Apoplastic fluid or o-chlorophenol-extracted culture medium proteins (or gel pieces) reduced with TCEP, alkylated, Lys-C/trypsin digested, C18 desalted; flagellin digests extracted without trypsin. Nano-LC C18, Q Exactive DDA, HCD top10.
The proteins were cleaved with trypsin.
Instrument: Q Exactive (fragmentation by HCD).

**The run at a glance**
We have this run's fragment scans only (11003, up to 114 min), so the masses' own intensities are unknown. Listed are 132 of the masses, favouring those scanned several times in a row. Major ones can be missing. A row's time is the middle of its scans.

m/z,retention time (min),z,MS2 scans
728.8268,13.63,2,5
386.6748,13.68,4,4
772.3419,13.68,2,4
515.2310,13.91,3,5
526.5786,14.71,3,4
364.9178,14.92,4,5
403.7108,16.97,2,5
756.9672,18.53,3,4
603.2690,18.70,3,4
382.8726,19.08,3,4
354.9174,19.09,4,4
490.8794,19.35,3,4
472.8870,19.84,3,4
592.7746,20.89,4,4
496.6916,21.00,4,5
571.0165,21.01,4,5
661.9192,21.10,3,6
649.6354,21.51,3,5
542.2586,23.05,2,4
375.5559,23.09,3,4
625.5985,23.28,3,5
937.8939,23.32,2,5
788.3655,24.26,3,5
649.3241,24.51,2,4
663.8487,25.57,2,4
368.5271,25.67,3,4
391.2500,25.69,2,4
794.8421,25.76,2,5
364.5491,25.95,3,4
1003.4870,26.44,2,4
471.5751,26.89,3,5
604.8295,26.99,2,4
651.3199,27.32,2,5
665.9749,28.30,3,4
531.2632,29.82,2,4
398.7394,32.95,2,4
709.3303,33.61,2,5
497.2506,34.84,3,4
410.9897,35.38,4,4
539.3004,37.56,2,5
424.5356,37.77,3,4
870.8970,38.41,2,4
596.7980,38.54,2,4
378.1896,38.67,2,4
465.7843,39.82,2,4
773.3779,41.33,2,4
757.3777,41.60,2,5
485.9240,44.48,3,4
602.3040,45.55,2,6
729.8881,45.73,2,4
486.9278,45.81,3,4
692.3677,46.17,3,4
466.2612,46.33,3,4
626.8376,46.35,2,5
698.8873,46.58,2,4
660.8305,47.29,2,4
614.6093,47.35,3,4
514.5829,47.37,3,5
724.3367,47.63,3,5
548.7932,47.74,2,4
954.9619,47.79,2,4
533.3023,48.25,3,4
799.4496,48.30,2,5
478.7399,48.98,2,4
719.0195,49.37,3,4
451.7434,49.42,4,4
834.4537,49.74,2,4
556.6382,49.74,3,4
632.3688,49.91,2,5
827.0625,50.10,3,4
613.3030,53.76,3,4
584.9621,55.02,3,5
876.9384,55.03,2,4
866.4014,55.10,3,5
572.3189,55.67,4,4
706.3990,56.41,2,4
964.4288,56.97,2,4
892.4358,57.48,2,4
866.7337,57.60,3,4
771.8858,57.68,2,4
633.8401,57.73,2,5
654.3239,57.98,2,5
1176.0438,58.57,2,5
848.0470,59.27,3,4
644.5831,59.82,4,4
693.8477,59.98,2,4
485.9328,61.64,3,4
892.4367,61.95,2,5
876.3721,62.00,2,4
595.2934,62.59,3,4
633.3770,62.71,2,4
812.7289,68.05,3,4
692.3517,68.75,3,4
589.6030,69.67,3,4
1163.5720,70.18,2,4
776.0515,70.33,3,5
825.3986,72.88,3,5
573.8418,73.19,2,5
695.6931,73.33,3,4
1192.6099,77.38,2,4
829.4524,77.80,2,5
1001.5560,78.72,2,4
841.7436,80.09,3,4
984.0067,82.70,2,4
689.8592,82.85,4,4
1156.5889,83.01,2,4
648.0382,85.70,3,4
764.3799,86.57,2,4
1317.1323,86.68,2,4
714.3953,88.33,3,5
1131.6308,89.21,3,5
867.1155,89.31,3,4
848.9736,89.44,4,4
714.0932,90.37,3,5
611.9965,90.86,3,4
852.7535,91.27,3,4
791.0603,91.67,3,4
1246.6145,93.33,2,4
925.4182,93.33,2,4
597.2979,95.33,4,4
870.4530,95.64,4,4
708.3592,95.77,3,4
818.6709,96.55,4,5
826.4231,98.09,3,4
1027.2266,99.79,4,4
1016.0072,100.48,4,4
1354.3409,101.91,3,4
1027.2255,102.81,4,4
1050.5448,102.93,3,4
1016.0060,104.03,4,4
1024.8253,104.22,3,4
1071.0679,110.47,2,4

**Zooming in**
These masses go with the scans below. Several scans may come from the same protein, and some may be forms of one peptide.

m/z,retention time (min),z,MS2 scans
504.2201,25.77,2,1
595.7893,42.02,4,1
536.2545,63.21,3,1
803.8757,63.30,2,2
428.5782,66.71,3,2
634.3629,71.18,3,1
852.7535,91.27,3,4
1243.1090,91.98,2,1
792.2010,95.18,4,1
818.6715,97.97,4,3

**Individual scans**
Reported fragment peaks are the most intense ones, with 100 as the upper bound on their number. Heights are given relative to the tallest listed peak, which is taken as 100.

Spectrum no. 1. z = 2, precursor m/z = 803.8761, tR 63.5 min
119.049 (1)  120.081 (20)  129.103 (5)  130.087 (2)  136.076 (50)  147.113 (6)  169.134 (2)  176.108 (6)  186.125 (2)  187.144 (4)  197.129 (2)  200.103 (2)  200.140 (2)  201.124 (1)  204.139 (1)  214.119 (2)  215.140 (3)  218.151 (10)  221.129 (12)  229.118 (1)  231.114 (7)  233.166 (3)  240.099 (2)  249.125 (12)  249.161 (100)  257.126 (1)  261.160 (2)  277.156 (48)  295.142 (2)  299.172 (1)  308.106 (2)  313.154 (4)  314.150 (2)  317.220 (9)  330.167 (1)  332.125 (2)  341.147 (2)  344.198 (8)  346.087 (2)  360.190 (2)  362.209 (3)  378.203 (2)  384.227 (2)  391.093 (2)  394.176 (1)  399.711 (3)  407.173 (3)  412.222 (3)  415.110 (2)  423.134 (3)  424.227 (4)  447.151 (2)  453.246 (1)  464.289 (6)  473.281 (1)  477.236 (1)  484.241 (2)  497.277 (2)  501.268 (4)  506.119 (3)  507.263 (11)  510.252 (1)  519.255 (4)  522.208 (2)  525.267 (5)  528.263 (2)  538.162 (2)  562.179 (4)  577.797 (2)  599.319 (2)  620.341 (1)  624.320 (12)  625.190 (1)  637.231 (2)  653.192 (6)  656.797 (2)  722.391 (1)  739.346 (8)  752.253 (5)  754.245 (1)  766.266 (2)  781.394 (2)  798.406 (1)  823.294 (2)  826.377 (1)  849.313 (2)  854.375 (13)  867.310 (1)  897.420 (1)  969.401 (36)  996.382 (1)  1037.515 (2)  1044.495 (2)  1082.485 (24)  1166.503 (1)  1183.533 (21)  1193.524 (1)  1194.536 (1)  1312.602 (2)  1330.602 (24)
Fragment assignments:
147.113: y1
218.151: y2
317.220: y3
464.289: y4
624.320: y5
739.346: y6
854.375: y7
969.401: y8
1082.485: y9
1183.533: y10
1330.602: y11
277.156: b2
424.227: b3
129.103: y1-H2O
130.087: y1-NH3
200.140: y2-H2O
201.124: y2-NH3
1166.503: y10-NH3
1312.602: y11-H2O
656.797: y11-H2O++
507.263: b4-H2O
620.341: b5-H2O
249.161: a2
187.144: TI-CO internal
197.129: TI-H2O internal
215.140: TI internal
221.129: FT-CO internal
229.118: ID internal
231.114: FT-H2O internal
233.166: IF-CO internal
249.125: FT internal
261.160: IF internal
308.106: C[+57.0215]F internal
330.167: TID internal
344.198: IFT-H2O internal
346.087: DDD internal
362.209: IFT internal
391.093: DDC[+57.0215] internal
407.173: C[+57.0215]FV internal
423.134: DC[+57.0215]F internal
477.236: FTID internal
506.119: DDDC[+57.0215] internal
538.162: DDC[+57.0215]F internal
120.081: Imm-F
136.076: Imm-Y
What it could be:
  YIFTIDDDC[+57.0215]FVAK | very strong, 99%

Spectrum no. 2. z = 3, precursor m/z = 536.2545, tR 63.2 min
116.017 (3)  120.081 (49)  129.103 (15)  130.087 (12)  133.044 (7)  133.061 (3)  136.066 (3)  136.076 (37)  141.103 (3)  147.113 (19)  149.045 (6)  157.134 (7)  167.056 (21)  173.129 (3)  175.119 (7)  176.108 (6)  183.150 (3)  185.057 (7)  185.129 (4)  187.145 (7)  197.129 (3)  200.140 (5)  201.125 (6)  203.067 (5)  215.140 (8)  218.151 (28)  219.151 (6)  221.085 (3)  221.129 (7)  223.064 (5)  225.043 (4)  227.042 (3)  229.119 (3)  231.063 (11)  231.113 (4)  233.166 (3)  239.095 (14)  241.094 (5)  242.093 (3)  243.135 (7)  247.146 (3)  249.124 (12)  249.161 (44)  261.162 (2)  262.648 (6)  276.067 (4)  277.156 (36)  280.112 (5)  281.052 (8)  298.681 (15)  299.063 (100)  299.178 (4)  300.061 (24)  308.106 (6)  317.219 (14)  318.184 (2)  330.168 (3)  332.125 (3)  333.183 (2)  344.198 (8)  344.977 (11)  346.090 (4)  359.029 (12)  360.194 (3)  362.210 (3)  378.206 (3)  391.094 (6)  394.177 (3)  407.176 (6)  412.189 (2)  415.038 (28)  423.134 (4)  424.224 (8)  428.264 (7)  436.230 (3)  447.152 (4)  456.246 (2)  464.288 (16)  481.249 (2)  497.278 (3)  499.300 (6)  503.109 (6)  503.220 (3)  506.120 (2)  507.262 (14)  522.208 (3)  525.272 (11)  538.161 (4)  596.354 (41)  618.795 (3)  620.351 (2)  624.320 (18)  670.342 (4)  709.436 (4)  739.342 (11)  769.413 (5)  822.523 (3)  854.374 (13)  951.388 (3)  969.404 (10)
The same neutral mass as scan 1, at another charge and at about the same time. Recurring here: scan 1's y1, y2, y3, y4, y5, y6, y7 and y8.
Fragment assignments:
147.113: y1
218.151: y2
317.219: y3
464.288: y4
624.320: y5
739.342: y6
854.374: y7
969.404: y8
277.156: b2
424.224: b3
525.272: b4
129.103: y1-H2O
130.087: y1-NH3
200.140: y2-H2O
201.125: y2-NH3
951.388: y8-H2O
507.262: b4-H2O
620.351: b5-H2O
249.161: a2
497.278: a4
318.184: FVA internal
330.168: TID internal
344.198: IFT-H2O internal
346.090: DDD internal
362.210: IFT internal
391.094: DDC[+57.0215] internal
407.176: C[+57.0215]FV internal
423.134: DC[+57.0215]F internal
506.120: DDDC[+57.0215] internal
538.161: DDC[+57.0215]F internal
120.081: Imm-F
133.044: Imm-C(cam)
136.076: Imm-Y
What it could be:
  YIFTIDDDC[+57.0215]FVAK | very strong, 98%

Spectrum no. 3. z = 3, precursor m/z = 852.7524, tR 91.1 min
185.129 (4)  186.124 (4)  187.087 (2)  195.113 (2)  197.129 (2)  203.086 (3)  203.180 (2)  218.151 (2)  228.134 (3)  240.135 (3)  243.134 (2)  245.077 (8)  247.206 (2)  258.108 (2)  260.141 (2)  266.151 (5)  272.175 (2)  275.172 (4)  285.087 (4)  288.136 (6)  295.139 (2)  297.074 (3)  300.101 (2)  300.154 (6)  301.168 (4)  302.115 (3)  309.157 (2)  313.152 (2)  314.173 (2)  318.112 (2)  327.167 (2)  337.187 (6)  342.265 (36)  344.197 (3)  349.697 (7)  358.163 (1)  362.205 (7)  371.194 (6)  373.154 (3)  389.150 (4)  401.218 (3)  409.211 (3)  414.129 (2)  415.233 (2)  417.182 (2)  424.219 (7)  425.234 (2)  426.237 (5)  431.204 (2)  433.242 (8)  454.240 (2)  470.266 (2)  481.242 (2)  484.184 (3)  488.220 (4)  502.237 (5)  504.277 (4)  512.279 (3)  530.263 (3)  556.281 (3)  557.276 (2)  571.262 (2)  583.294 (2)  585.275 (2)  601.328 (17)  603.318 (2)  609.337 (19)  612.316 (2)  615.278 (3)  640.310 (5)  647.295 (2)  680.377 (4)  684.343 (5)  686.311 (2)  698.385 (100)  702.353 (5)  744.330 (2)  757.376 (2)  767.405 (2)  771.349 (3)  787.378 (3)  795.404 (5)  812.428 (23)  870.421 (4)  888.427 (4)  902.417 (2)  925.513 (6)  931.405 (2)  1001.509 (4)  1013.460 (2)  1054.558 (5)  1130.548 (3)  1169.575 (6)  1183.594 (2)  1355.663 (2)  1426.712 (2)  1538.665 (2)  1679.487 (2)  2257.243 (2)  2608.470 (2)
Fragment assignments:
218.151: y2
275.172: y3
362.205: y4
433.242: y5
504.277: y6
601.328: y7
301.168: y7++
698.385: y8
349.697: y8++
812.428: y9
925.513: y10
1054.558: y11
1169.575: y12
1355.663: y13
1426.712: y14
185.129: b2
300.154: b3
371.194: b4
502.237: b5
702.353: b7
888.427: b8
1001.509: b9
1130.548: b10
344.197: y4-H2O
415.233: y5-H2O
680.377: y8-H2O
795.404: y9-NH3
583.294: b6-H2O
684.343: b7-H2O
870.421: b8-H2O
1183.594: b11-H2O
186.124: GK internal
195.113: PP internal
203.086: AM internal
228.134: LN internal
240.135: PAA internal
243.134: IE internal
245.077: DE internal
258.108: ADA internal
260.141: TW-CO internal
266.151: PPA internal
288.136: TW internal
302.115: WD internal
309.157: NPP internal
314.173: IEA internal
318.112: DAM internal
327.167: PAAS internal
337.187: PPAA internal
358.163: DEL internal
373.154: AWD internal
389.150: ADAM internal
401.218: TWI internal
417.182: DAMV internal
424.219: PPAAS internal
481.242: PPAASG internal
530.263: TWIE internal
What it could be:
  LADAMVTWIEAWDELNPPAASGKA | very strong, 99%

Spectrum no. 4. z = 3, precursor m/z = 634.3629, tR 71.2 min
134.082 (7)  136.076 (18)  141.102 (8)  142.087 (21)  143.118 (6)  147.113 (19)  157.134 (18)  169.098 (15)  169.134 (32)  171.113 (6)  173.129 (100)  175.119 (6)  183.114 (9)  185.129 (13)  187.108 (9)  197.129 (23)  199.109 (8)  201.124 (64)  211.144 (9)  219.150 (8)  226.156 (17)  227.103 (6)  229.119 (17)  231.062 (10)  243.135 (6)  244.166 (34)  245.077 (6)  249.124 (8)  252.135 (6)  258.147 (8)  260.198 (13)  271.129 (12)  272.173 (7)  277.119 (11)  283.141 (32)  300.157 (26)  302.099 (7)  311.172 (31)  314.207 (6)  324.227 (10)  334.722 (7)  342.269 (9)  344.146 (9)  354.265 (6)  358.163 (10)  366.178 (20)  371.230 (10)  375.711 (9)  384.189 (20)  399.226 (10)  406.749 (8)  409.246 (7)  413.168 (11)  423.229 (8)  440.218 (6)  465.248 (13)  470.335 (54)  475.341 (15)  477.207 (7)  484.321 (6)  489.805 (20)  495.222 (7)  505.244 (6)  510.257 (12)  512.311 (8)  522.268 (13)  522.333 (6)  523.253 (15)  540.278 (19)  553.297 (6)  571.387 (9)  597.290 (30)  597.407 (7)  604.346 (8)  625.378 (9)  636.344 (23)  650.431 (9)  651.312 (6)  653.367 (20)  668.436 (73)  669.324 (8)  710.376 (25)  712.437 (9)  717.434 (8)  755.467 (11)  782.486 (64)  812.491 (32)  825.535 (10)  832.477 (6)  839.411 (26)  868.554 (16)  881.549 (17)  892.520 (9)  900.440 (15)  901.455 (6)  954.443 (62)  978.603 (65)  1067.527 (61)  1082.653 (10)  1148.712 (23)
Fragment assignments:
147.113: y1
260.198: y2
470.335: y4
571.387: y5
668.436: y6
334.722: y6++
782.486: y7
881.549: y8
978.603: y9
489.805: y9++
1148.712: y11
142.087: b1
271.129: b2
650.431: y6-H2O
243.135: a2
258.147: TVG internal
283.141: PAN internal
311.172: PVN internal
324.227: PLL internal
371.230: TVGL internal
384.189: PANT internal
409.246: PTPL internal
522.333: PTPLL internal
540.278: PANTVG internal
What it could be:
  [+42.0106]-VEPANTVGLPVNPTPLLK | very strong, 99%

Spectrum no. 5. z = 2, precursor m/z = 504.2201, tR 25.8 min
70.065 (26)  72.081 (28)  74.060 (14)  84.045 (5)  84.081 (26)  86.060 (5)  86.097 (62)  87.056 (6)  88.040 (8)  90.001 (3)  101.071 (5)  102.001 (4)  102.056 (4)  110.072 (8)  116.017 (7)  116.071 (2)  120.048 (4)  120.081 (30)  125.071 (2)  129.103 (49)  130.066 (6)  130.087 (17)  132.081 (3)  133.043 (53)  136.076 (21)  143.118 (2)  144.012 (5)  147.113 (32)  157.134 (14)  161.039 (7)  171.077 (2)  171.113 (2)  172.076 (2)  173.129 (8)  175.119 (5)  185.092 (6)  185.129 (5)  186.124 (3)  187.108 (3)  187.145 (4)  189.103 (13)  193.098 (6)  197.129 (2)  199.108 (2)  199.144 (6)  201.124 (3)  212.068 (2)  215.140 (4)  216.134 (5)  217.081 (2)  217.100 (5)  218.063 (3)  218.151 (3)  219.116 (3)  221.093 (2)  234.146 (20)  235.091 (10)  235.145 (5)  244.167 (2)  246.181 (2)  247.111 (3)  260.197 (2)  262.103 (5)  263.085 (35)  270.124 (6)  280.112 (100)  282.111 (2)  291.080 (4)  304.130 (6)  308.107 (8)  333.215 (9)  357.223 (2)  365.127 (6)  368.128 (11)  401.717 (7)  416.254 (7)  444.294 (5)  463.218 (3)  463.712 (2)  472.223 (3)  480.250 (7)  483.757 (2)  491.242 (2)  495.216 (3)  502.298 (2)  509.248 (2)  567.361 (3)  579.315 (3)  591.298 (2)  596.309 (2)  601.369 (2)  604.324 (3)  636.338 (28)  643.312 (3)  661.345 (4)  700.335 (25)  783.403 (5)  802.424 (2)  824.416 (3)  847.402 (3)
Fragment assignments:
147.113: y1
234.146: y2
333.215: y3
480.250: y4
643.312: y5
700.335: y6
847.402: y7
308.107: b2
365.127: b3
129.103: y1-H2O
130.087: y1-NH3
216.134: y2-H2O
416.254: y4-CH4SO
463.218: y4-NH3
579.315: y5-CH4SO
636.338: y6-CH4SO
783.403: y7-CH4SO
133.043: a1
280.112: a2
472.223: precursor-CH4SO++
495.216: precursor-H2O++
187.108: VS internal
193.098: GY-CO internal
219.116: M[+15.9949]V-CO internal
221.093: GY internal
247.111: M[+15.9949]V internal
368.128: GYM[+15.9949] internal
72.081: Imm-V
84.081: Imm-K-NH3
120.081: Imm-F
136.076: Imm-Y
What it could be:
  C[+57.0215]FGYM[+15.9949]VSK | very strong, 99%

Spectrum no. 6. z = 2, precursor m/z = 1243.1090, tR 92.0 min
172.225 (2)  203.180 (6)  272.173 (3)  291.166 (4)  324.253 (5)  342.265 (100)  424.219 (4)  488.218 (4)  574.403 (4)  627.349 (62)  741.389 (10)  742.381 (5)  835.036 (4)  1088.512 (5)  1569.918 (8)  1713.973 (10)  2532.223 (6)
Compared with scan 3, the neutral mass is about 71.03 Da lighter. Shifted by that mass: that scan's y4 to 291.166 (y3 here), y8 to 627.349 (y7 here), y9 to 741.389 (y8 here).
Fragment assignments:
291.166: y3
627.349: y7
741.389: y8
424.219: PPAAS internal
What it could be:
  LADAMVTWIEAWDELNPPAASGK | weak, 60%
  something unlisted | weak, 40%

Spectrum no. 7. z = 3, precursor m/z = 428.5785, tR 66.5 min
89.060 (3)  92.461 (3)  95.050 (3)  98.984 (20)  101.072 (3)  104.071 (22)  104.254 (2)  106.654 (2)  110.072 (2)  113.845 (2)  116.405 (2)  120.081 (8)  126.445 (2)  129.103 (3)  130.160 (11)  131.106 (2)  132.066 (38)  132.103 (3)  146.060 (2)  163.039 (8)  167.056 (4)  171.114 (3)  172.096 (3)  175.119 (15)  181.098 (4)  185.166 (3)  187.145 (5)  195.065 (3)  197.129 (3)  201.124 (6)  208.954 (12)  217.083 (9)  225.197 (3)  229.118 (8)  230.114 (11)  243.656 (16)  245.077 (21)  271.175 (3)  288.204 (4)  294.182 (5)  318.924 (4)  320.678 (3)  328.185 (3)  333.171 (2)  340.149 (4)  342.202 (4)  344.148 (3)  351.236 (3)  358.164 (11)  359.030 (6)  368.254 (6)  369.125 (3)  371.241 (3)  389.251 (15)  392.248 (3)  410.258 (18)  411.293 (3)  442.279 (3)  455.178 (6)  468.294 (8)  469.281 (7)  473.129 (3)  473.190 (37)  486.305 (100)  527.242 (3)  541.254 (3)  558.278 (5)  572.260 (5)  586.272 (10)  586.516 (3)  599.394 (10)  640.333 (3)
Fragment assignments:
175.119: y1
288.204: y2
389.251: y3
486.305: y4
243.656: y4++
599.394: y5
245.077: b2
358.164: b3
473.190: b4
586.272: b5
271.175: y2-NH3
371.241: y3-H2O
468.294: y4-H2O
469.281: y4-NH3
340.149: b3-H2O
455.178: b4-H2O
217.083: a2
558.278: a5
201.124: LD-CO internal
229.118: LD internal
328.185: DIV internal
342.202: LDI internal
What it could be:
  DELDIVIPTIR | very strong, 99%

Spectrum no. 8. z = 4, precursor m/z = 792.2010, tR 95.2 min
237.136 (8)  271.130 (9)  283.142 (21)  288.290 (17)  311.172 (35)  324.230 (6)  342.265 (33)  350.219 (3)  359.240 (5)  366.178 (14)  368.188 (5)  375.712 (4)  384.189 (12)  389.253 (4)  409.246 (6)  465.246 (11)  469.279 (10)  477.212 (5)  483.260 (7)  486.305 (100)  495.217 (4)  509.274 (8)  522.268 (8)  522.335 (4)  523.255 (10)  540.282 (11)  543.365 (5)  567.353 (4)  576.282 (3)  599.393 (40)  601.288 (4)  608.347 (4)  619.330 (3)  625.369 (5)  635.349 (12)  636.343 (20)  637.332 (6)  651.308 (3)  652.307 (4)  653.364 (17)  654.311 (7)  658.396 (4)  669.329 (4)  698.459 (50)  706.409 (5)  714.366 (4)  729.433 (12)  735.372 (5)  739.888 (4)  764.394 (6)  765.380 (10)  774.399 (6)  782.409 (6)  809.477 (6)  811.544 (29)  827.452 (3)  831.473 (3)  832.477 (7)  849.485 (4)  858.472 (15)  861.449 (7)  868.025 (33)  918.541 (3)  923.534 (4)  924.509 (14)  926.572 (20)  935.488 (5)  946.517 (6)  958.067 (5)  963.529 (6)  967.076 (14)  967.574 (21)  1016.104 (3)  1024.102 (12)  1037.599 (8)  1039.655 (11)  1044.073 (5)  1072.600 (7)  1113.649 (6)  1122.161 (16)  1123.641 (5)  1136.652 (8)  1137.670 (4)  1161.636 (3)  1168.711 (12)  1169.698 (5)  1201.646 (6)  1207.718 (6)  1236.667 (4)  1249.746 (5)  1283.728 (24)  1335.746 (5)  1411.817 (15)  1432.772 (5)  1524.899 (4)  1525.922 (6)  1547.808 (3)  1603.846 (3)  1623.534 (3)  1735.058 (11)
Relative to scan 4, the neutral mass is about 1264.71 Da heavier. Recurring here: scan 4's b2. Moved by the same mass, divided by the ion's charge: that scan's y1 to 1411.817 (y12 here), y2 to 1524.899 (y13 here), y4 to 1735.058 (y15 here), y6++ to 967.076 (y17++ here), y9++ to 1122.161 (y20++ here).
Fragment assignments:
389.253: y3
486.305: y4
599.393: y5
698.459: y6
811.544: y7
926.572: y8
1039.655: y9
1283.728: y11
1411.817: y12
706.409: y12++
1524.899: y13
1735.058: y15
868.025: y15++
918.541: y16++
967.076: y17++
1024.102: y18++
1122.161: y20++
271.130: b2
368.188: b3
654.311: b6
469.279: y4-NH3
958.067: y17-H2O++
1113.649: y20-NH3++
1169.698: y21-H2O++
735.372: b7-H2O
283.142: PAN internal
311.172: PVN internal
324.230: PLL internal
384.189: PANT internal
409.246: PTPL internal
483.260: PANTV internal
509.274: PVNPT internal
540.282: PANTVG internal
567.353: PLLKD internal
967.574: y17++ isotope
What it could be:
  [+42.0106]-VEPANTVGLPVNPTPLLKDELDIVIPTIR | very strong, 99%

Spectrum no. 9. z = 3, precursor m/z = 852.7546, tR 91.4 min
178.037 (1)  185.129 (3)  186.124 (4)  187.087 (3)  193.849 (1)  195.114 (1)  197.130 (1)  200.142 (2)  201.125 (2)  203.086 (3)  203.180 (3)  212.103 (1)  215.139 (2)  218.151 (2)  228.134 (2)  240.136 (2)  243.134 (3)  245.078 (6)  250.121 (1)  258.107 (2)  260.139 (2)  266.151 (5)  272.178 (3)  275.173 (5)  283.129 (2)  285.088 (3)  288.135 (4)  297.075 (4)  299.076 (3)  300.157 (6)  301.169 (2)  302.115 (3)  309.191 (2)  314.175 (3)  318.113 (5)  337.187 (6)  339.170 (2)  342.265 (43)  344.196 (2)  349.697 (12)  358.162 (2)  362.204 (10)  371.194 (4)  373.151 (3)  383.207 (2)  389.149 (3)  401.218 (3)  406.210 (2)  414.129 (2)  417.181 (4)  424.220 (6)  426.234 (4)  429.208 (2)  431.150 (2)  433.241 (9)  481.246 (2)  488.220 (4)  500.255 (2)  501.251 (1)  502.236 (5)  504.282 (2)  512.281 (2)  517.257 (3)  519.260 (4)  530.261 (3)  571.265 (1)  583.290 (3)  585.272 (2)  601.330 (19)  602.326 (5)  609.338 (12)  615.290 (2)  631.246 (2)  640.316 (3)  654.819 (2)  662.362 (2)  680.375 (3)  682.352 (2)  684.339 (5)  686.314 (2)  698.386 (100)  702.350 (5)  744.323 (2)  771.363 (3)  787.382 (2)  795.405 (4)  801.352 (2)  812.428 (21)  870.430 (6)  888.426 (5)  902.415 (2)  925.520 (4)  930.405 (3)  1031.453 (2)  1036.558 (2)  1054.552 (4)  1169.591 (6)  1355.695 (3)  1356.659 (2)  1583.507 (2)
The same precursor as scan 3 and at about the same time. Recurring here: scan 3's y7, y7++, y8, y8++, y9, y10, y11 and y12.
Fragment assignments:
218.151: y2
275.173: y3
362.204: y4
433.241: y5
504.282: y6
601.330: y7
301.169: y7++
698.386: y8
349.697: y8++
812.428: y9
925.520: y10
1054.552: y11
1169.591: y12
185.129: b2
300.157: b3
371.194: b4
502.236: b5
702.350: b7
888.426: b8
200.142: y2-H2O
201.125: y2-NH3
344.196: y4-H2O
680.375: y8-H2O
795.405: y9-NH3
1036.558: y11-H2O
583.290: b6-H2O
684.339: b7-H2O
870.430: b8-H2O
186.124: GK internal
195.114: PP internal
203.086: AM internal
212.103: NP internal
215.139: IE-CO internal
228.134: LN internal
240.136: PAA internal
243.134: IE internal
245.078: DE internal
258.107: ADA internal
260.139: TW-CO internal
266.151: PPA internal
288.135: TW internal
302.115: WD internal
314.175: IEA internal
318.113: DAM internal
337.187: PPAA internal
358.162: DEL internal
373.151: AWD internal
383.207: TWI-H2O internal
389.149: ADAM internal
401.218: TWI internal
417.181: DAMV internal
424.220: PPAAS internal
500.255: WIEA internal
512.281: PAASGK internal
530.261: TWIE internal
What it could be:
  LADAMVTWIEAWDELNPPAASGKA | very strong, 99%

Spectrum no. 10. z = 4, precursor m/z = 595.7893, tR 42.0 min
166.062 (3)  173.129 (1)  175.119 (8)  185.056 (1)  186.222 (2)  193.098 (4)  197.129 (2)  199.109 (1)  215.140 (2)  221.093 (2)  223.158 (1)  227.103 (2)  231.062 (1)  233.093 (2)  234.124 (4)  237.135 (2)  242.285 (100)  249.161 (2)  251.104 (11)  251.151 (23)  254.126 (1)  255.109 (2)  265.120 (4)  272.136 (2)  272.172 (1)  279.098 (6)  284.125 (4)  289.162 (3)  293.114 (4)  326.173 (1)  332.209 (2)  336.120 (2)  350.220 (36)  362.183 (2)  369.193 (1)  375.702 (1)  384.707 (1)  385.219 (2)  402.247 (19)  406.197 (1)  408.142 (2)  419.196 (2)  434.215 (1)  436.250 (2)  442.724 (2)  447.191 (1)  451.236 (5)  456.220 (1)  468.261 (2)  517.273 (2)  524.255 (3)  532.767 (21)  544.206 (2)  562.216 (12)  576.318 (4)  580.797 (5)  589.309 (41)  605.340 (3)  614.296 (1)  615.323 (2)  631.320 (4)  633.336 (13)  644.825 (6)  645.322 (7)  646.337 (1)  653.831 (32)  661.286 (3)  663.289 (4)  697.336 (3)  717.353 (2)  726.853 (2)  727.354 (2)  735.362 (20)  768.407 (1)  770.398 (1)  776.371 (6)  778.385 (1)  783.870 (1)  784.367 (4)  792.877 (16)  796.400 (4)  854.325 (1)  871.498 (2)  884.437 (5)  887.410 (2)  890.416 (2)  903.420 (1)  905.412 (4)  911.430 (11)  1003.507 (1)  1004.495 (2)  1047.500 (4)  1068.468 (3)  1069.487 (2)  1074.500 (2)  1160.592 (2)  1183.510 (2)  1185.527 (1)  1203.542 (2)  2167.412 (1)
Fragment assignments:
175.119: y1
289.162: y2
402.247: y3
517.273: y4
631.320: y5
451.236: y7++
532.767: y8++
589.309: y9++
653.831: y10++
735.362: y11++
792.877: y12++
251.151: b2
350.220: b3
576.318: b5
633.336: b6
796.400: b7
911.430: b8
456.220: b8++
1074.500: b9
1203.542: b10
272.136: y2-NH3
385.219: y3-NH3
614.296: y5-NH3
770.398: y6-NH3
884.437: y7-NH3
442.724: y7-NH3++
1047.500: y8-NH3
524.255: y8-NH3++
1160.592: y9-NH3
580.797: y9-NH3++
644.825: y10-H2O++
645.322: y10-NH3++
726.853: y11-NH3++
783.870: y12-H2O++
784.367: y12-NH3++
332.209: b3-H2O
615.323: b6-H2O
778.385: b7-H2O
1185.527: b10-H2O
223.158: a2
605.340: a6
768.407: a7
193.098: GY-CO internal
197.129: VP internal
199.109: PE-CO internal
221.093: GY internal
227.103: PE internal
237.135: HV internal
251.104: YD-CO internal
265.120: YE-CO internal
279.098: YD internal
284.125: PEG internal
293.114: YE internal
326.173: VPE internal
336.120: GYD internal
406.197: YEL internal
408.142: DYE internal
434.215: YNR internal
447.191: PEGY internal
562.216: PEGYD internal
727.354: y11-NH3++ isotope
What it could be:
  IHVPEGYDYELYNRNDINR | very strong, 99%

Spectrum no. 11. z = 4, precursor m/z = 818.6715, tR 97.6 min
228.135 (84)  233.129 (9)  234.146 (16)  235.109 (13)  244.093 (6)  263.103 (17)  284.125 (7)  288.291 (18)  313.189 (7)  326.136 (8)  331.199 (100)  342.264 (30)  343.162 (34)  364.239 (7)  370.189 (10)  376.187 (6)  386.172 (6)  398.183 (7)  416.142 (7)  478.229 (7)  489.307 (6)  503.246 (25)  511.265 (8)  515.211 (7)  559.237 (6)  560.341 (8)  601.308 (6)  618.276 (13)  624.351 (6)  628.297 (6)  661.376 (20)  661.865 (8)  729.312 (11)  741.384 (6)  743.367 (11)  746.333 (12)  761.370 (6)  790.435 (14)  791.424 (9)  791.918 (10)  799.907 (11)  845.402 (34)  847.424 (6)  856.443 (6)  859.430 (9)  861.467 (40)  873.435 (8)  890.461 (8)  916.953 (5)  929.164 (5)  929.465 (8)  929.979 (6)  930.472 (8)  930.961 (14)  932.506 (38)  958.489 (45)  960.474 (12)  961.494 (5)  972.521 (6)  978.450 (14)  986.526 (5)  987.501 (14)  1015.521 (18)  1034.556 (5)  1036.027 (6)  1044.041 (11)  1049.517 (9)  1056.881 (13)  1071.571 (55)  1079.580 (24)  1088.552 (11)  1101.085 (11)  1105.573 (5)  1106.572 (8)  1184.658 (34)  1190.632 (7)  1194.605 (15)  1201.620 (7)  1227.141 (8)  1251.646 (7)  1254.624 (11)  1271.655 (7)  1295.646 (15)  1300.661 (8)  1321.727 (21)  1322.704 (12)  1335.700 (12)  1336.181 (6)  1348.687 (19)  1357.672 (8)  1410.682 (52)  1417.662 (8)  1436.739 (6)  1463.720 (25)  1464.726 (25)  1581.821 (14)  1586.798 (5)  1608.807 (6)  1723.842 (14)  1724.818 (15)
Fragment assignments:
234.146: y2
331.199: y3
503.246: y5
618.276: y6
746.333: y7
845.402: y8
958.489: y9
1071.571: y10
1184.658: y11
1321.727: y12
1581.821: y14
791.424: y14++
890.461: y22+++
1015.521: y25+++
228.135: b2
343.162: b3
313.189: y3-H2O
729.312: y7-NH3
326.136: b3-NH3
376.187: LDF internal
398.183: PYH internal
416.142: QDGD internal
511.265: PYHL internal
624.351: PYHLI internal
What it could be:
  NLDFLEMWRPFLQPYHLIIVQDGDPSK | very strong, 99%

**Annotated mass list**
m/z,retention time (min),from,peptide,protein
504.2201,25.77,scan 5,C[+57.0215]FGYM[+15.9949]VSK,RGP2 (or a close relative)
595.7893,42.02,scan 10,IHVPEGYDYELYNRNDINR,RGP2
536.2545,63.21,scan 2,YIFTIDDDC[+57.0215]FVAK,RGP2 (or a close relative)
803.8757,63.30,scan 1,YIFTIDDDC[+57.0215]FVAK,RGP2 (or a close relative)
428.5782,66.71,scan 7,DELDIVIPTIR,RGP2 (or a close relative)
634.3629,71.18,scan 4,[+42.0106]-VEPANTVGLPVNPTPLLK,RGP2
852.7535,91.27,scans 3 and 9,LADAMVTWIEAWDELNPPAASGKA,RGP2
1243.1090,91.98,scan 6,LADAMVTWIEAWDELNPPAASGK (uncertain),"RGP2, if the peptide is right"
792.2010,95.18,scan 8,[+42.0106]-VEPANTVGLPVNPTPLLKDELDIVIPTIR,RGP2
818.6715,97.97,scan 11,NLDFLEMWRPFLQPYHLIIVQDGDPSK,RGP2 (or a close relative)

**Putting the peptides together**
- Scans 1, 2, 3, 4, 5, 7, 8, 9, 10 and 11: 8 peptides of UDP-arabinopyranose mutase 2 (RGP2, Q9LFW1, Arabidopsis thaliana). These scans cover residues 2-57, 59-77, 95-102, 105-117 and 337-360 of its 360 residues. 4 of the peptides could also come from a close relative. Scan 6 may belong here too.